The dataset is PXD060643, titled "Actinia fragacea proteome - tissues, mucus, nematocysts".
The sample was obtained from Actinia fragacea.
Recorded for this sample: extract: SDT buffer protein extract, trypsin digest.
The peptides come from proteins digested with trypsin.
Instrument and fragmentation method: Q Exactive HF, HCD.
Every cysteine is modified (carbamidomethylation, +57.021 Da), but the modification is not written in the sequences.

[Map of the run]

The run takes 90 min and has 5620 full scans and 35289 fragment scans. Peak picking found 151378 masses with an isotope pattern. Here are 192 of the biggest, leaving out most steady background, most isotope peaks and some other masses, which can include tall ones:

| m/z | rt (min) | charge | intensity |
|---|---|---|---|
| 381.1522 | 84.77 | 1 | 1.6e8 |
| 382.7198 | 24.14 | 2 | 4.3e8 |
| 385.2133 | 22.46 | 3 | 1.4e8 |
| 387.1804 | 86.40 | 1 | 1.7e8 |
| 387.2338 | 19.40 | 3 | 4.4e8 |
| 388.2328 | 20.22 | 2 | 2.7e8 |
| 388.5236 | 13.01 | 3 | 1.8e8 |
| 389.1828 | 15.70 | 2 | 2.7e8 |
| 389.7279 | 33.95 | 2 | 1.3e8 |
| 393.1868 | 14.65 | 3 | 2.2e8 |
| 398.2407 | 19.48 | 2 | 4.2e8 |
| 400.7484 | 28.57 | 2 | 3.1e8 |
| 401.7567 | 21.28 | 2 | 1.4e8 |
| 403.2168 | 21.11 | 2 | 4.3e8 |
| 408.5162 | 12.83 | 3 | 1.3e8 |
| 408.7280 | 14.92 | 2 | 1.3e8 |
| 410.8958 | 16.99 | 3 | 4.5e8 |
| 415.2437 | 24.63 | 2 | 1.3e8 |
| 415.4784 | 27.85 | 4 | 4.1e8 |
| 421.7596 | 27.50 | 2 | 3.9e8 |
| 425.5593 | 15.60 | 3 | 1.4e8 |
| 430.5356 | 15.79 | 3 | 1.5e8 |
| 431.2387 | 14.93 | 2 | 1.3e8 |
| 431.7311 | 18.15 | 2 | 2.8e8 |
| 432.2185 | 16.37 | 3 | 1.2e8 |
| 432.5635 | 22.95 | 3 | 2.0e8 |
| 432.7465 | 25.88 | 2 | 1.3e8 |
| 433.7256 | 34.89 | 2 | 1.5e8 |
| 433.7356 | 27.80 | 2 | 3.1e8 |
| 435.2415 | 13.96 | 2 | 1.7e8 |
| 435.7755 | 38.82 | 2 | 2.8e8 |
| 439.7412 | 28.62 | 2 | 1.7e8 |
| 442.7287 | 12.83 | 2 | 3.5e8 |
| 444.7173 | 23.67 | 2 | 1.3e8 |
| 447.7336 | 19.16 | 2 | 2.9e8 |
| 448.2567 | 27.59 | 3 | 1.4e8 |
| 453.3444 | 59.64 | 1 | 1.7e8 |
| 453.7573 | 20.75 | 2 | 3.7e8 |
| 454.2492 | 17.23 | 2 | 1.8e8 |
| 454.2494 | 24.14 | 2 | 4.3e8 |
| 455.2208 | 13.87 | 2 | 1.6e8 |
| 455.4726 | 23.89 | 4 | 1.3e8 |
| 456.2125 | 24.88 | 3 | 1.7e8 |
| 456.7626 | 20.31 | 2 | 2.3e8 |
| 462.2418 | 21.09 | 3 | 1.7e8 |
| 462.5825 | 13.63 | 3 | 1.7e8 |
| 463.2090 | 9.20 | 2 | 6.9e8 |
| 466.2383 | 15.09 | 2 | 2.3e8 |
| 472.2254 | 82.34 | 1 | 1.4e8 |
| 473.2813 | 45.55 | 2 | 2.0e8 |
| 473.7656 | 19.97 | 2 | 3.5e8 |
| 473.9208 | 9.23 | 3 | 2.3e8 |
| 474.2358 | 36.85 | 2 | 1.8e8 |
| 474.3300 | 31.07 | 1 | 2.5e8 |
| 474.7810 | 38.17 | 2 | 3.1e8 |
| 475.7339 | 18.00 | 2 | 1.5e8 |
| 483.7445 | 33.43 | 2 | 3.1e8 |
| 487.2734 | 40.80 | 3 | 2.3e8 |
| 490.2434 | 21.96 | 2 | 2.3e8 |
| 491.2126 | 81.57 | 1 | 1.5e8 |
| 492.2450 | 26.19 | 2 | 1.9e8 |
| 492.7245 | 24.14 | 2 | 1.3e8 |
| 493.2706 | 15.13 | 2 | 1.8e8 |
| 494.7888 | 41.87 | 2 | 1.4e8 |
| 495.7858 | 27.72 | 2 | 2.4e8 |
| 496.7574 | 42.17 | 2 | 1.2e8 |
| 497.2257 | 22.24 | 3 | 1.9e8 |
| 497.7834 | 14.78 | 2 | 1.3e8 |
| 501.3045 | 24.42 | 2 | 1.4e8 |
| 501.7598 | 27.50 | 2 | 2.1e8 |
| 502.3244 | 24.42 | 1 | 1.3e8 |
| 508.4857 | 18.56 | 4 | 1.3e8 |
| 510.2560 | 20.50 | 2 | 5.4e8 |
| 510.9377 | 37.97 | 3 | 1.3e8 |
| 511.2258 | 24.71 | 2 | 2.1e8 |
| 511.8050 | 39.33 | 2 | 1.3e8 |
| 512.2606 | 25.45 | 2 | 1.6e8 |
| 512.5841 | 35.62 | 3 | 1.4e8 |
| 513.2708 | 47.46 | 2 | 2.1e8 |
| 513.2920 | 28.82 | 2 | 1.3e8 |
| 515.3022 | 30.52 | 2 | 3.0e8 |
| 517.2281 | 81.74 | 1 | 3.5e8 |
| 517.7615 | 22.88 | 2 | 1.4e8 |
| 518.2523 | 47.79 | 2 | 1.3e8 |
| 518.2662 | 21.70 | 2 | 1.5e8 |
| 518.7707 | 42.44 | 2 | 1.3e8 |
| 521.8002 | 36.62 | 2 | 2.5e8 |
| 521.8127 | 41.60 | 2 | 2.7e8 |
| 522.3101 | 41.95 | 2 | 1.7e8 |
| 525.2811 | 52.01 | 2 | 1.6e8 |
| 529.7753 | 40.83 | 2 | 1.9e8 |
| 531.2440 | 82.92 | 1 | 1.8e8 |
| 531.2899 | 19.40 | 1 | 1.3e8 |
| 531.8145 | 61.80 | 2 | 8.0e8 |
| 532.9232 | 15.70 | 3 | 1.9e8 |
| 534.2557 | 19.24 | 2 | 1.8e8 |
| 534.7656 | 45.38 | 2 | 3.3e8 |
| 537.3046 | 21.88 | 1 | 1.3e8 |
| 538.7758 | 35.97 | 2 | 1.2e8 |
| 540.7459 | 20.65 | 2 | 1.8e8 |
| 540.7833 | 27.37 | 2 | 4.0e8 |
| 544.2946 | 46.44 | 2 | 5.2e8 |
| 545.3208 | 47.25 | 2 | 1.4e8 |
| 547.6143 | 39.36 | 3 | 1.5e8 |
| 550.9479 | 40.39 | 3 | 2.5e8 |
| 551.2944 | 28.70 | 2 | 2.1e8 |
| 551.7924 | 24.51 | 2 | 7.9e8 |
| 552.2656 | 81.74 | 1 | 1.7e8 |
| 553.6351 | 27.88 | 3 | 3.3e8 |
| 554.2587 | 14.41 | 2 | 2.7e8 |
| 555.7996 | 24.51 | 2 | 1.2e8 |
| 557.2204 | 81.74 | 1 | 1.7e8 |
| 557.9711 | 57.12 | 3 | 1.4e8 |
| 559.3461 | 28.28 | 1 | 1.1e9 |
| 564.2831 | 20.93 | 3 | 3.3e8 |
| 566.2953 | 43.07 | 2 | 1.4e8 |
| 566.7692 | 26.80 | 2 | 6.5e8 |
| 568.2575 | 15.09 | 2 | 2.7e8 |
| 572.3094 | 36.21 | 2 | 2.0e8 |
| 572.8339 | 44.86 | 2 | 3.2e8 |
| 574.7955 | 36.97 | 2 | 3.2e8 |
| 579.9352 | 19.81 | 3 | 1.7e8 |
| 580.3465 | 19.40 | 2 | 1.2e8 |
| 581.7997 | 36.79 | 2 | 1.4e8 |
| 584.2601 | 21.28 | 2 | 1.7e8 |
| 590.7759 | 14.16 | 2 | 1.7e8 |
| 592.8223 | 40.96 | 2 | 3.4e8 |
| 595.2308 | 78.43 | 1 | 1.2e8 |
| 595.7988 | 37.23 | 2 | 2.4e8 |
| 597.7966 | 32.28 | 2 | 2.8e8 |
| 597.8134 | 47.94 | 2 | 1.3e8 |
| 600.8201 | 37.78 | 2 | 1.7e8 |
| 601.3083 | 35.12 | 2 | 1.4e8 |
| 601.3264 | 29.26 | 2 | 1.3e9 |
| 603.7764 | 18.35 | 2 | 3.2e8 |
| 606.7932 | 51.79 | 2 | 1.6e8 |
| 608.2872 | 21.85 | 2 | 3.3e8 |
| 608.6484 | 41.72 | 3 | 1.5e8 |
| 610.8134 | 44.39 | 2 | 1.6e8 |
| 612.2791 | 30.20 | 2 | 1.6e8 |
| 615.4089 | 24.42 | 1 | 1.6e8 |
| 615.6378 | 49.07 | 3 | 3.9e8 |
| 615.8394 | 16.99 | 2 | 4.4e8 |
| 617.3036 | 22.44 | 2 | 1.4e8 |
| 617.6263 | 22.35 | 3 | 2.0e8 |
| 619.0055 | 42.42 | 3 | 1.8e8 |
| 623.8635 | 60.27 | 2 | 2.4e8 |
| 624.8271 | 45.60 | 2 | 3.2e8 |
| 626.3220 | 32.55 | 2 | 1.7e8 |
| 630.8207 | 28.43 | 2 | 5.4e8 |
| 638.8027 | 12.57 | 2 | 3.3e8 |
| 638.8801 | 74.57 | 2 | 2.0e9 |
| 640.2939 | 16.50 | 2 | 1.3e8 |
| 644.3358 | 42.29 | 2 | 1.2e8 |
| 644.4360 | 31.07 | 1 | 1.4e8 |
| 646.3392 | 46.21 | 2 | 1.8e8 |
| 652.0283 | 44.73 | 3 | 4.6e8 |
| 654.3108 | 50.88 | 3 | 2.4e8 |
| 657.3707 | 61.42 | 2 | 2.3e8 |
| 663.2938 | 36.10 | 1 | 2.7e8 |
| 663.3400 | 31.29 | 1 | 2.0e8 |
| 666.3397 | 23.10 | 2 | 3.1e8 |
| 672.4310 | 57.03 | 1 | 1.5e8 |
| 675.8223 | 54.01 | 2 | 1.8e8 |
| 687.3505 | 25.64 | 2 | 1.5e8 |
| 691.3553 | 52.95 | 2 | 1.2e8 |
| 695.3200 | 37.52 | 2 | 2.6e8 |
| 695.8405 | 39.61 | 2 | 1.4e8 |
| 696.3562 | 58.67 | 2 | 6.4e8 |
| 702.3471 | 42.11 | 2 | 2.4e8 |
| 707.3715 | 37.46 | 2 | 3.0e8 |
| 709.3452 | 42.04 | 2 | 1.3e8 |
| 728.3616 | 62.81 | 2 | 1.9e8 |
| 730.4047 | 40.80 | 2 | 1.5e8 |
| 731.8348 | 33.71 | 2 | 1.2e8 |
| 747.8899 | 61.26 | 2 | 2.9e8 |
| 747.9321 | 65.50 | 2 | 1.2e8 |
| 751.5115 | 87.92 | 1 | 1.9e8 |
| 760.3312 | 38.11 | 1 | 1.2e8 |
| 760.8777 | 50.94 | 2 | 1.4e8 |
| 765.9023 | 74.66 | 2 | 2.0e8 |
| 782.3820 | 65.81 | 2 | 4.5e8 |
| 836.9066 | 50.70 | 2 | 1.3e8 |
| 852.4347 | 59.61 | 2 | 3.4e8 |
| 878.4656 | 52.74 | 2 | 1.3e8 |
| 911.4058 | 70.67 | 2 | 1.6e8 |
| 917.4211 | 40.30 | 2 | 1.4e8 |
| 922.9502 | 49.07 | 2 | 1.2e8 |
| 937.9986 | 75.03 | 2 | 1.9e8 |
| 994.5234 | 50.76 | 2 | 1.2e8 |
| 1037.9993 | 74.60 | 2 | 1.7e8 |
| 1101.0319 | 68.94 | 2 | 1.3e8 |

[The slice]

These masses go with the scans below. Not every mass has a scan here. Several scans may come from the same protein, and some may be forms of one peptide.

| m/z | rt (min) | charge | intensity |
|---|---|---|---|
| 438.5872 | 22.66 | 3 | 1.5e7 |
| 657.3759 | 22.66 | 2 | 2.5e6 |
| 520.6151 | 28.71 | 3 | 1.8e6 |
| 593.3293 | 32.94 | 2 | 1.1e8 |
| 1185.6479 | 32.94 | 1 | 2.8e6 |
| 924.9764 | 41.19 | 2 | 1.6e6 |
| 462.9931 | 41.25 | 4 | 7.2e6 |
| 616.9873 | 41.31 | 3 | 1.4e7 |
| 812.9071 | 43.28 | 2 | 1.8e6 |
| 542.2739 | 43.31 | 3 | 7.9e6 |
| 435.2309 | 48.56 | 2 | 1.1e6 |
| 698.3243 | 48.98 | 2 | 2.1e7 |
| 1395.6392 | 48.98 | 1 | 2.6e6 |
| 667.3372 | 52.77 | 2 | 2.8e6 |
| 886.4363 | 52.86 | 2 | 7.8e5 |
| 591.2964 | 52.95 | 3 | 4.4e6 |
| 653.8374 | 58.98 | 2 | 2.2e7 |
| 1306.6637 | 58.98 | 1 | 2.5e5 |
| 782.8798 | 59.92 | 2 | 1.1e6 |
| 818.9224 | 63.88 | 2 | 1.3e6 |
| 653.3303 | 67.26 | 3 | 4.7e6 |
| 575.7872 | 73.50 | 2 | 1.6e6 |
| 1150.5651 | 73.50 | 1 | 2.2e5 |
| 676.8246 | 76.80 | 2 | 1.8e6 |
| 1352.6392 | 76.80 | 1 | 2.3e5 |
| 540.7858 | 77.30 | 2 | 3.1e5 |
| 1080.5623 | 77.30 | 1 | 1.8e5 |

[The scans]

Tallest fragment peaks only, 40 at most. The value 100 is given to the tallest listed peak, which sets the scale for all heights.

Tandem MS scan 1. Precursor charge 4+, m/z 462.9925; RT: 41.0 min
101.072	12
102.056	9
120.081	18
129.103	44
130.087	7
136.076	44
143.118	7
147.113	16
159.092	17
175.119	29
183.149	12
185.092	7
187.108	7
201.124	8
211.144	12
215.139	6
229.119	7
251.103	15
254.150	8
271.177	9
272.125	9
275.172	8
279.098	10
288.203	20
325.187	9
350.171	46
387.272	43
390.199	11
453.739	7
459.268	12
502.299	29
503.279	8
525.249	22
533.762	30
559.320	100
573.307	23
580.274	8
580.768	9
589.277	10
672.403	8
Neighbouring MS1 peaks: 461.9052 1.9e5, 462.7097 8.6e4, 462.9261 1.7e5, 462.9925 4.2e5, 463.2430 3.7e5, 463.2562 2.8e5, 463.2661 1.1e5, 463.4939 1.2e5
Fragment ions:
175.12 y1
288.20 y2
387.27 y3
502.30 y4
559.32 y5
672.40 y6
525.25 b9^2+
589.28 b10^2+
271.18 y2-NH3
580.27 b10-H2O^2+
580.77 b10-NH3^2+
201.12 int(ID-CO)
229.12 int(ID)
251.10 int(DY-CO)
272.13 int(GDV)
279.10 int(DY)
101.07 immonium Q
136.08 immonium Y
Candidate: KGDNKIDYDQIGDVLR, probability 90%

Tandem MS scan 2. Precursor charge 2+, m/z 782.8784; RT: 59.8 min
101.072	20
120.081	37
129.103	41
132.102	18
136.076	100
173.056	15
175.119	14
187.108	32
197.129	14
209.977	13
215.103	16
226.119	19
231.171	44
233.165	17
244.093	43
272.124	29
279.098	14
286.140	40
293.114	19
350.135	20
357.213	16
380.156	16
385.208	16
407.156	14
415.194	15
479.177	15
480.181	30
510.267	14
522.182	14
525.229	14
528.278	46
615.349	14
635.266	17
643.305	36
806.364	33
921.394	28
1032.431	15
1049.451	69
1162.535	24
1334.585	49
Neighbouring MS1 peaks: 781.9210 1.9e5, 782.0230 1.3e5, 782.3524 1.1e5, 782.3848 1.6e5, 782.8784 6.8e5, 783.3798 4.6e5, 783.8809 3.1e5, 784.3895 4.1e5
Fragment ions:
132.10 y1
231.17 y2
173.06 b2
415.19 b4
528.28 b5
643.31 b6
806.36 b7
921.39 b8
1049.45 b9
525.23 b9^2+
1162.54 b10
1334.59 b12
385.21 y4-H2O
510.27 b5-H2O
1032.43 b9-NH3
187.11 int(DV-CO)
215.10 int(DV)
244.09 int(DQ)
272.12 int(GDV)
279.10 int(DY)
286.14 int(IGD)
357.21 int(KID)
407.16 int(YDQ)
522.18 int(DYDQ)
101.07 immonium Q
136.08 immonium Y
Candidate: GDNKIDYDQIGDVL, probability 99%

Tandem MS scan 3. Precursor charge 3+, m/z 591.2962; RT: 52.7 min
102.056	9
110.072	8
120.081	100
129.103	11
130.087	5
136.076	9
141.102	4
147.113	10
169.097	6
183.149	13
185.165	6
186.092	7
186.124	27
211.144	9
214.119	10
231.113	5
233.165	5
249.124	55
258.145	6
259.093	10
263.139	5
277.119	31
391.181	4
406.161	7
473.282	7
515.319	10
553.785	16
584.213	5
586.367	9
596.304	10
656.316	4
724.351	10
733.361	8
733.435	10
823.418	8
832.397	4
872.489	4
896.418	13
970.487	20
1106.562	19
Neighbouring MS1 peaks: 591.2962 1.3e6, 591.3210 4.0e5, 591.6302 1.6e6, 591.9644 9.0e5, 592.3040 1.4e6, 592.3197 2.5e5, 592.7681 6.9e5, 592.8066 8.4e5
Fragment ions:
147.11 y1
596.30 y5
733.36 y6
896.42 y7
1106.56 y9
553.79 y9^2+
277.12 b2
406.16 b3
129.10 y1-H2O
130.09 y1-NH3
258.15 y2-NH3
249.12 a2
183.15 int(LP-CO)
211.14 int(LP)
259.09 int(EE)
102.06 immonium E
110.07 immonium H
120.08 immonium F
136.08 immonium Y
Candidate: FEEFLPIYHSAYQK, probability 99%

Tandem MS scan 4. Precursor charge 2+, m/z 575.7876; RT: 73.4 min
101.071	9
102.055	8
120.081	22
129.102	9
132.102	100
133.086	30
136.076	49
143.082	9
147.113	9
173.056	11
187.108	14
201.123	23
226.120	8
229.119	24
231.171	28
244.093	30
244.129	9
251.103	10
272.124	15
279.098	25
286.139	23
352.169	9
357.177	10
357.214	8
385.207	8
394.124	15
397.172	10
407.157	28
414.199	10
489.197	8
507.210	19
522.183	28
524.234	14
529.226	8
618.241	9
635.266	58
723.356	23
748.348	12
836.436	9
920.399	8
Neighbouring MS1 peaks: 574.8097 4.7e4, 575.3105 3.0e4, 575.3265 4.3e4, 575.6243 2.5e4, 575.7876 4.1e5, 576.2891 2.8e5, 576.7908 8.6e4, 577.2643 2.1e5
Against scan 2, the neutral mass is about 414.18 Da lighter. The peaks in common include that scan's y1 and y2. Moved by the same mass: scan 2's b6 to 229.12 (b2 here), b8 to 507.21 (b4 here), b9 to 635.27 (b5 here), b10 to 748.35 (b6 here), b12 to 920.40 (b8 here).
Fragment ions:
132.10 y1
231.17 y2
229.12 b2
507.21 b4
635.27 b5
748.35 b6
920.40 b8
385.21 y4-H2O
489.20 b4-H2O
618.24 b5-NH3
201.12 a2
173.06 int(GD)
244.09 int(DQ)
251.10 int(DY-CO)
272.12 int(GDV)
279.10 int(DY)
286.14 int(IGD)
357.18 int(DQI)
394.12 int(DYD)
407.16 int(YDQ)
414.20 int(DQIG)
522.18 int(DYDQ)
101.07 immonium Q
136.08 immonium Y
Candidate: IDYDQIGDVL, probability 99%

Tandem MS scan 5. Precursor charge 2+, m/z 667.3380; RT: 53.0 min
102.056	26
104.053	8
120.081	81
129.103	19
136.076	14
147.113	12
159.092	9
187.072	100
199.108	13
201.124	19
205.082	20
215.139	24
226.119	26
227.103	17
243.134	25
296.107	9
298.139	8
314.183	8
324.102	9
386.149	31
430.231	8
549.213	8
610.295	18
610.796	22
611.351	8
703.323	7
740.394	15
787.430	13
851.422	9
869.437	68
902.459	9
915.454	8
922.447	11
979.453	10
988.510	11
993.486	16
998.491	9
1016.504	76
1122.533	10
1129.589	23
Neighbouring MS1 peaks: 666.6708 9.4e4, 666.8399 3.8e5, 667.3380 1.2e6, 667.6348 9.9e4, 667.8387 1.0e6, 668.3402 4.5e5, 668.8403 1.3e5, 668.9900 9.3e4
Fragment ions:
205.08 y2
314.18 b3
611.35 b6
740.39 b7
869.44 b8
1016.50 b9
1129.59 b10
187.07 y2-H2O
851.42 b8-H2O
998.49 b9-H2O
988.51 a9
201.12 int(SL)
215.14 int(LE-CO)
243.13 int(LE)
102.06 immonium E
120.08 immonium F
Candidate: KANPSLEEFIEG, probability 99%

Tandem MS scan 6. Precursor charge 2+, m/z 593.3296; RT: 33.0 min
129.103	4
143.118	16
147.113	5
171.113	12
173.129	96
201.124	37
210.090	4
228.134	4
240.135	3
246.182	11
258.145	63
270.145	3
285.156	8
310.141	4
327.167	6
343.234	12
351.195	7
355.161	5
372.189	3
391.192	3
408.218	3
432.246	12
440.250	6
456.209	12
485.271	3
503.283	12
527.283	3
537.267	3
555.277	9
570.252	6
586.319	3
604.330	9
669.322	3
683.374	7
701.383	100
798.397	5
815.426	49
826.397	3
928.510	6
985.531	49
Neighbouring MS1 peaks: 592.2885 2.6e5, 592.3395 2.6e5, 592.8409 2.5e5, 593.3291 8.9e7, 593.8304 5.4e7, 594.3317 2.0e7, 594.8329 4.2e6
Fragment ions:
147.11 y1
246.18 y2
432.25 y4
503.28 y5
604.33 y6
701.38 y7
351.20 y7^2+
815.43 y8
408.22 y8^2+
928.51 y9
985.53 y10
201.12 b2
258.15 b3
485.27 b5
683.37 b7
129.10 y1-H2O
586.32 y6-H2O
798.40 y8-NH3
240.14 b3-H2O
173.13 a2
143.12 int(LG-CO)
171.11 int(LG)
228.13 int(LN)
270.15 int(PTA)
285.16 int(GLN)
327.17 int(PTAG)
456.21 int(PTAGE)
555.28 int(PTAGEV)
Candidate: SLGLNPTAGEVK, probability 99%

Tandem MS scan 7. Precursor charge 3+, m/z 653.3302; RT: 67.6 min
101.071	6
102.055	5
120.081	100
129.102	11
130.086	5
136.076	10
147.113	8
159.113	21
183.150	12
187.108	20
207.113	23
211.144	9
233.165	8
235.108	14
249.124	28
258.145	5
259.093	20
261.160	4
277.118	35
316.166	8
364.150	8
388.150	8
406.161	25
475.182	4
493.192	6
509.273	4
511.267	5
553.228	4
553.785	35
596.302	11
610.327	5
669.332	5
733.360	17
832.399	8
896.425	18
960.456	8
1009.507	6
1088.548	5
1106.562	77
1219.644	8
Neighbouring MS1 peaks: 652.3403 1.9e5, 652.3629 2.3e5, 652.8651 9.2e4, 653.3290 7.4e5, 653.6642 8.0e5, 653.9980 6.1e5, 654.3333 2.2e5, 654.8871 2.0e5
Compared with scan 3, this peptide measures about 186.10 Da heavier. Recurring here: scan 3's y1, y5, y6, y7, y9 and y9^2+.
Fragment ions:
147.11 y1
509.27 y4
596.30 y5
733.36 y6
896.43 y7
1009.51 y8
1106.56 y9
553.79 y9^2+
1219.64 y10
610.33 y10^2+
187.11 b2
129.10 y1-H2O
130.09 y1-NH3
258.15 y2-NH3
1088.55 y9-H2O
316.17 b3-H2O
159.11 a2
183.15 int(LP-CO)
207.11 int(SF-CO)
211.14 int(LP)
233.17 int(FL-CO)
235.11 int(SF)
249.12 int(FE-CO)
259.09 int(EE)
261.16 int(FL)
277.12 int(FE)
364.15 int(SFE)
388.15 int(FEE-H2O)
406.16 int(FEE)
493.19 int(SFEE)
511.27 int(PIYH)
553.23 int(FEEF)
669.33 int(PIYHSA)
101.07 immonium Q
102.06 immonium E
120.08 immonium F
136.08 immonium Y
Candidate: VSFEEFLPIYHSAYQK, probability 99%

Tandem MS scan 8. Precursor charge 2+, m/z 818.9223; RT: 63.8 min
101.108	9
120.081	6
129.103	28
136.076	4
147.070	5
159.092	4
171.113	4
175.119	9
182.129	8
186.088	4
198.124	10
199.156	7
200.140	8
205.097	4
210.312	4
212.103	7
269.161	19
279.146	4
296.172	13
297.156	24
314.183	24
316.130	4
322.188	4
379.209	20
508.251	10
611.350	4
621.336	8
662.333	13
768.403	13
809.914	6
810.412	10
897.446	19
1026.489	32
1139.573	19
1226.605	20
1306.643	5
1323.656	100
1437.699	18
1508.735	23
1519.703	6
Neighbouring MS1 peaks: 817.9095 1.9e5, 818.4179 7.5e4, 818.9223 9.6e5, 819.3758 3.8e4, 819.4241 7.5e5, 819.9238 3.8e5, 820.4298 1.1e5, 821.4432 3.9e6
Relative to scan 5, this peptide measures about 303.17 Da heavier. The peaks in common include scan 5's b3 and b6. Moved by the same mass: that scan's y2 to 508.25 (y4 here).
Fragment ions:
175.12 y1
322.19 y2
379.21 y3
508.25 y4
621.34 y5
768.40 y6
897.45 y7
1026.49 y8
1139.57 y9
1226.61 y10
1323.66 y11
662.33 y11^2+
1437.70 y12
1508.74 y13
200.14 b2
314.18 b3
611.35 b6
1306.64 y11-NH3
182.13 b2-H2O
296.17 b3-H2O
297.16 b3-NH3
101.11 a1
809.91 prec-H2O^2+
810.41 prec-NH3^2+
186.09 int(AN)
205.10 int(GF)
212.10 int(NP)
120.08 immonium F
Candidate: KANPSLEEFIEGFR, probability 99%

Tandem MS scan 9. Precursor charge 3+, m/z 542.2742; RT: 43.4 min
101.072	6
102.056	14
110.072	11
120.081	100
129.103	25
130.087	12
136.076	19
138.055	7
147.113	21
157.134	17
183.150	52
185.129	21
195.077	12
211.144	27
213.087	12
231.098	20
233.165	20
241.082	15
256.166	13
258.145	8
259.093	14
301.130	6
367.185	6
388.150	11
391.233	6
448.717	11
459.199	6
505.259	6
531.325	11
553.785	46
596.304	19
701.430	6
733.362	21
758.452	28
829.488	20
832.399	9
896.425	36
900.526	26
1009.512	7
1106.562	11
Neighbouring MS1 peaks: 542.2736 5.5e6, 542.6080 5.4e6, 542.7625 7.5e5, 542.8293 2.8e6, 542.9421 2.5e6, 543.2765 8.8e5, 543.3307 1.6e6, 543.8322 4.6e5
Against scan 3, this peptide measures about 147.07 Da lighter. The peaks in common include scan 3's y1, y5, y6, y7, y9 and y9^2+. Moved by the same mass: scan 3's b3 to 259.09 (b2 here).
Fragment ions:
147.11 y1
596.30 y5
733.36 y6
367.19 y6^2+
896.43 y7
448.72 y7^2+
1009.51 y8
505.26 y8^2+
1106.56 y9
553.79 y9^2+
259.09 b2
129.10 y1-H2O
130.09 y1-NH3
258.15 y2-NH3
241.08 b2-H2O
388.15 b3-H2O
102.06 a1
231.10 a2
183.15 int(LP-CO)
211.14 int(LP)
301.13 int(YH)
459.20 int(YHSA)
101.07 immonium Q
110.07 immonium H
120.08 immonium F
136.08 immonium Y
Candidate: EEFLPIYHSAYQK, probability 99%

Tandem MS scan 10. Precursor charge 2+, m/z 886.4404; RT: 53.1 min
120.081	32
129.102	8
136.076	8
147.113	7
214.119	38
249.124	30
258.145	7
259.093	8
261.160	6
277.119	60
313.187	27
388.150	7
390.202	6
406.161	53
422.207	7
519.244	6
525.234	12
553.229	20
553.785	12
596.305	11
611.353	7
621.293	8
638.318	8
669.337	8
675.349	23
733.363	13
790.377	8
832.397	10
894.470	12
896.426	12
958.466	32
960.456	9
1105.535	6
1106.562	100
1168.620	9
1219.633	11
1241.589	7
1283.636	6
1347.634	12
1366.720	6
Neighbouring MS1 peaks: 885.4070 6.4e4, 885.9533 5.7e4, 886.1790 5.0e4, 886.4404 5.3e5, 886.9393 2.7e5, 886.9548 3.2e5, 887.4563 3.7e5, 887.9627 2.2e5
Same neutral mass as scan 3, in a different charge state and at about the same time. Shared peaks include that scan's b2, b3, y1, y5, y6, y7, y9 and y9^2+.
Fragment ions:
147.11 y1
596.31 y5
733.36 y6
896.43 y7
1106.56 y9
553.79 y9^2+
1366.72 y11
277.12 b2
406.16 b3
553.23 b4
129.10 y1-H2O
258.15 y2-NH3
675.35 y11-NH3^2+
388.15 b3-H2O
249.12 a2
525.23 a4
259.09 int(EE)
261.16 int(FL)
390.20 int(EFL)
519.24 int(EEFL)
669.34 int(PIYHSA)
120.08 immonium F
136.08 immonium Y
Candidate: FEEFLPIYHSAYQK, probability 99%

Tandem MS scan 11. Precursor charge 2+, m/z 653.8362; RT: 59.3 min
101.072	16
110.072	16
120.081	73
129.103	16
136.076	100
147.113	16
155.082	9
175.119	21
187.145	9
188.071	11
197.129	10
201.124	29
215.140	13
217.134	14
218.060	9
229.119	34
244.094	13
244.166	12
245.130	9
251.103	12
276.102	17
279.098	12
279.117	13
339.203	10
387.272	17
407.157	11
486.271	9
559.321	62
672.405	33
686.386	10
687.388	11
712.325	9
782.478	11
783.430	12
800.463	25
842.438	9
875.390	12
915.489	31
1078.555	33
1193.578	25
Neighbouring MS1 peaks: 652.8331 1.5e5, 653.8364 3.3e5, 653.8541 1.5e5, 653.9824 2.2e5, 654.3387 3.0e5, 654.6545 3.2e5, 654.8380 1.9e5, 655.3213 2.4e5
Relative to scan 1, the neutral mass is about 542.28 Da lighter. Recurring here: scan 1's y1, y3, y5 and y6.
Fragment ions:
175.12 y1
387.27 y3
559.32 y5
672.41 y6
800.46 y7
915.49 y8
1078.56 y9
1193.58 y10
229.12 b2
783.43 y7-NH3
201.12 a2
244.09 int(DQ)
251.10 int(DY-CO)
279.10 int(DY)
407.16 int(YDQ)
101.07 immonium Q
136.08 immonium Y
Candidate: IDYDQIGDVLR, probability 99%

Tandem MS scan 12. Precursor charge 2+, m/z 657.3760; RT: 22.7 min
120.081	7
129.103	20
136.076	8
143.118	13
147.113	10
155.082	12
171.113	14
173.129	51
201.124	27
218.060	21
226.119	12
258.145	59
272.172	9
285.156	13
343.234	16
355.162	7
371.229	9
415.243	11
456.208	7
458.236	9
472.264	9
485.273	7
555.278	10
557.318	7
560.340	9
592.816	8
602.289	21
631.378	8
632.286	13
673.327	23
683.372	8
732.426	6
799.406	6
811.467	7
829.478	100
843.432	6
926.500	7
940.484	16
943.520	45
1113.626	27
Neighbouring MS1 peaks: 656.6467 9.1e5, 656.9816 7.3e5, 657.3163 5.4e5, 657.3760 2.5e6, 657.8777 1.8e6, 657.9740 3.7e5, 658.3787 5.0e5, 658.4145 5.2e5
Relative to scan 6, the neutral mass is about 128.09 Da heavier. Shared peaks include scan 6's b2, b3, b5, b7 and y1. Shifted by that mass, divided by the ion's charge: scan 6's y4 to 560.34 (y5 here), y5 to 631.38 (y6 here), y6 to 732.43 (y7 here), y7 to 829.48 (y8 here), y7^2+ to 415.24 (y8^2+ here).
Fragment ions:
147.11 y1
560.34 y5
631.38 y6
732.43 y7
829.48 y8
415.24 y8^2+
943.52 y9
472.26 y9^2+
1113.63 y11
557.32 y11^2+
201.12 b2
258.15 b3
371.23 b4
485.27 b5
683.37 b7
129.10 y1-H2O
811.47 y8-H2O
926.50 y9-NH3
173.13 a2
343.23 a4
143.12 int(LG-CO)
171.11 int(LG)
285.16 int(GLN)
456.21 int(PTAGE)
555.28 int(PTAGEV)
Candidate: SLGLNPTAGEVKK, probability 99%
Another precursor seems to contribute: GCVGPAGKDGEPGLAGSPGER (3+, m/z 656.65): b2 218.06, y4 458.24, y6 602.29, y7 673.33, y9 843.43, y10 940.48

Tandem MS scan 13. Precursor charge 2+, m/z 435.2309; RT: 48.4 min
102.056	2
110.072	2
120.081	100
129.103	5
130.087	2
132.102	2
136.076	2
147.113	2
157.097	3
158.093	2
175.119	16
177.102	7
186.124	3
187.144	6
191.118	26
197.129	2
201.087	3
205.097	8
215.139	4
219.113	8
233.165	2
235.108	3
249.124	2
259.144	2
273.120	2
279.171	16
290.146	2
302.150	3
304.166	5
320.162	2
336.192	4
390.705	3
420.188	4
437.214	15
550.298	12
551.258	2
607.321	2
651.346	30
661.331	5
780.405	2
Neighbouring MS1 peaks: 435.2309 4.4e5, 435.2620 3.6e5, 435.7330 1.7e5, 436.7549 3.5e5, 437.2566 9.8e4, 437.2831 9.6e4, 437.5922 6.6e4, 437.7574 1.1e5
Fragment ions:
175.12 y1
290.15 y2
437.21 y3
550.30 y4
651.35 y5
219.11 b2
320.16 b3
158.09 y1-NH3
273.12 y2-NH3
420.19 y3-NH3
780.41 y6-H2O
390.71 y6-H2O^2+
302.15 b3-H2O
191.12 a2
187.14 int(TL-CO)
197.13 int(TL-H2O)
215.14 int(TL)
249.12 int(FT)
120.08 immonium F
Candidate: AFTLFDR, probability 99%

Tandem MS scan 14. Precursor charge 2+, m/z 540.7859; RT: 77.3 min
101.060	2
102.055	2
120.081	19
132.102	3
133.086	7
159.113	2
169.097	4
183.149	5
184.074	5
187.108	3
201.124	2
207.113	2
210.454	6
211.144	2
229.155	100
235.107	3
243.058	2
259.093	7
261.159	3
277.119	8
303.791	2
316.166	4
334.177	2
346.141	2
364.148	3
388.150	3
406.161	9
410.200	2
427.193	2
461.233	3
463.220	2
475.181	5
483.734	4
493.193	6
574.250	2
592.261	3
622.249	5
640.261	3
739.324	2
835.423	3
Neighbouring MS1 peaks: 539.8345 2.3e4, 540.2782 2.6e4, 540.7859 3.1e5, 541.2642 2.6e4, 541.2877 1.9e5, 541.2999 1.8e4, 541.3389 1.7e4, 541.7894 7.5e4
Fragment ions:
132.10 y1
229.16 y2
187.11 b2
334.18 b3
463.22 b4
592.26 b5
739.32 b6
211.14 y2-H2O
169.10 b2-H2O
316.17 b3-H2O
574.25 b5-H2O
159.11 a2
207.11 int(SF-CO)
235.11 int(SF)
259.09 int(EE)
261.16 int(FL)
277.12 int(FE)
346.14 int(SFE-H2O)
364.15 int(SFE)
388.15 int(FEE-H2O)
406.16 int(FEE)
493.19 int(SFEE)
102.06 immonium E
120.08 immonium F
Candidate: VSFEEFLPI, probability 99%

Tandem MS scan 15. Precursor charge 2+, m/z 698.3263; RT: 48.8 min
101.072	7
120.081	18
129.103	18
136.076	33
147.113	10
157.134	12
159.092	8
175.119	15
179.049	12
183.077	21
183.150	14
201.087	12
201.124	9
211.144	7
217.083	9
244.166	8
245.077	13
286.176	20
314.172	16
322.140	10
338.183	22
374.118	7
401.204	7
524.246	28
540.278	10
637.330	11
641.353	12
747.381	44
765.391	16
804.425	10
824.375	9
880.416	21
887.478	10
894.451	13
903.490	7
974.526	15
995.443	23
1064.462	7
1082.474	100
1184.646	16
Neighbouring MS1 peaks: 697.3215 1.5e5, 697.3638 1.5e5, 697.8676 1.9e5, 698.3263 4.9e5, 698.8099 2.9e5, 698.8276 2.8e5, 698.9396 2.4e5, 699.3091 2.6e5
Fragment ions:
175.12 y1
338.18 y2
524.25 y4
637.33 y5
765.39 y6
880.42 y7
995.44 y8
1082.47 y9
201.09 b2
314.17 b3
401.20 b4
747.38 y6-H2O
1064.46 y9-H2O
183.08 b2-H2O
286.18 a3
201.12 int(IS)
101.07 immonium Q
136.08 immonium Y
Candidate: [+42.0106]-SAISDDQIGEYR, probability 99%

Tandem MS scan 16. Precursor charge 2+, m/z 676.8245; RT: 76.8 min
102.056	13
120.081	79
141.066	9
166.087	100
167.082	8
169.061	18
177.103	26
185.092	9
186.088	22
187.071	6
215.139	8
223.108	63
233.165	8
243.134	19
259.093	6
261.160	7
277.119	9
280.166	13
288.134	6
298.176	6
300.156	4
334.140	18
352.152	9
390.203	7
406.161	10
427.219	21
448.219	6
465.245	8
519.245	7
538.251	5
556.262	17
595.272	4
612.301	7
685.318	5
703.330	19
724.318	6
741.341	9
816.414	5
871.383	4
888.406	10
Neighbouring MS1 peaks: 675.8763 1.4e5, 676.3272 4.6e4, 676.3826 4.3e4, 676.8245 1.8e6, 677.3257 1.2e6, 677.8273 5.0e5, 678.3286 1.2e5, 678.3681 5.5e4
Fragment ions:
166.09 y1
223.11 y2
352.15 y3
186.09 b2
612.30 b6
741.34 b7
888.41 b8
334.14 y3-H2O
169.06 b2-NH3
465.25 b5-H2O
595.27 b6-NH3
724.32 b7-NH3
871.38 b8-NH3
167.08 int(PS-H2O)
185.09 int(PS)
187.07 int(EG)
215.14 int(LE-CO)
233.17 int(FI-CO)
243.13 int(LE)
259.09 int(EE)
261.16 int(FI)
277.12 int(EF)
280.17 int(PSL-H2O)
298.18 int(PSL)
300.16 int(IEG)
390.20 int(EFI)
406.16 int(EEF)
427.22 int(PSLE)
519.25 int(LEEF)
556.26 int(PSLEE)
703.33 int(PSLEEF)
102.06 immonium E
120.08 immonium F
Candidate: ANPSLEEFIEGF, probability 99%

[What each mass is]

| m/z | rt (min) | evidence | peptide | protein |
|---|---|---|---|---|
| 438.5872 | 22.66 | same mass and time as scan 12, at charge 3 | SLGLNPTAGEVKK | Myosin-2 essential light chain-like (A0A6P8I212) |
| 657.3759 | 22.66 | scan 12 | SLGLNPTAGEVKK | Myosin-2 essential light chain-like (A0A6P8I212) |
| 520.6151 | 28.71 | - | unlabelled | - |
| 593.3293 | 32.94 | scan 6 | SLGLNPTAGEVK | Myosin-2 essential light chain-like (A0A6P8I212) |
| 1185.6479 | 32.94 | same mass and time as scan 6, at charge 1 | SLGLNPTAGEVK | Myosin-2 essential light chain-like (A0A6P8I212) |
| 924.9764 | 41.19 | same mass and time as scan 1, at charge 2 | KGDNKIDYDQIGDVLR | Myosin-2 essential light chain-like (A0A6P8I212) |
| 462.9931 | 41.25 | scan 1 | KGDNKIDYDQIGDVLR | Myosin-2 essential light chain-like (A0A6P8I212) |
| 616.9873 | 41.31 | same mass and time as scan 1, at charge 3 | KGDNKIDYDQIGDVLR | Myosin-2 essential light chain-like (A0A6P8I212) |
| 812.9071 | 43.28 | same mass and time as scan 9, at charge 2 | EEFLPIYHSAYQK | Myosin-2 essential light chain-like (A0A6P8I212) |
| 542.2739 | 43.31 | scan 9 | EEFLPIYHSAYQK | Myosin-2 essential light chain-like (A0A6P8I212) |
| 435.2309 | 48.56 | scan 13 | AFTLFDR | Myosin-2 essential light chain-like (A0A6P8I212) |
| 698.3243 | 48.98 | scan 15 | [+42.0106]-SAISDDQIGEYR | Myosin-2 essential light chain-like (A0A6P8I212) |
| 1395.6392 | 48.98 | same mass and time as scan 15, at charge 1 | [+42.0106]-SAISDDQIGEYR | Myosin-2 essential light chain-like (A0A6P8I212) |
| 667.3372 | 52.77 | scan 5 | KANPSLEEFIEG | Myosin-2 essential light chain-like (A0A6P8I212) |
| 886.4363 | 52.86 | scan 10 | FEEFLPIYHSAYQK | Myosin-2 essential light chain-like (A0A6P8I212) |
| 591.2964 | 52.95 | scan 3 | FEEFLPIYHSAYQK | Myosin-2 essential light chain-like (A0A6P8I212) |
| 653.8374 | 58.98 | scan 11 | IDYDQIGDVLR | Myosin-2 essential light chain-like (A0A6P8I212) |
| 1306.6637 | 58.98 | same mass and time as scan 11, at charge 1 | IDYDQIGDVLR | Myosin-2 essential light chain-like (A0A6P8I212) |
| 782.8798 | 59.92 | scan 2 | GDNKIDYDQIGDVL | Myosin-2 essential light chain-like (A0A6P8I212) |
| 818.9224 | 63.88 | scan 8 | KANPSLEEFIEGFR | Myosin-2 essential light chain-like (A0A6P8I212) |
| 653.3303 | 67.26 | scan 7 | VSFEEFLPIYHSAYQK | Myosin-2 essential light chain-like (A0A6P8I212) |
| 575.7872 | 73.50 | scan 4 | IDYDQIGDVL | Myosin-2 essential light chain-like (A0A6P8I212) |
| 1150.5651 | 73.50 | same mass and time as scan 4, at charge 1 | IDYDQIGDVL | Myosin-2 essential light chain-like (A0A6P8I212) |
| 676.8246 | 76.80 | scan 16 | ANPSLEEFIEGF | Myosin-2 essential light chain-like (A0A6P8I212) |
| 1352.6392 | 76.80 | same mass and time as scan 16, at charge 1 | ANPSLEEFIEGF | Myosin-2 essential light chain-like (A0A6P8I212) |
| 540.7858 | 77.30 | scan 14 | VSFEEFLPI | Myosin-2 essential light chain-like (A0A6P8I212) |
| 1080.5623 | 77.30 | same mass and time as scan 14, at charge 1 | VSFEEFLPI | Myosin-2 essential light chain-like (A0A6P8I212) |

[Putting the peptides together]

- Scans 1, 2, 3, 4, 5, 6, 7, 8, 9, 10, 11, 12, 13, 14, 15 and 16: 15 peptides of Myosin-2 essential light chain-like (LOC116297489, A0A6P8I212, Actinia tenebrosa). These scans cover residues 2-13, 15-50 and 60-89 of its 146 residues.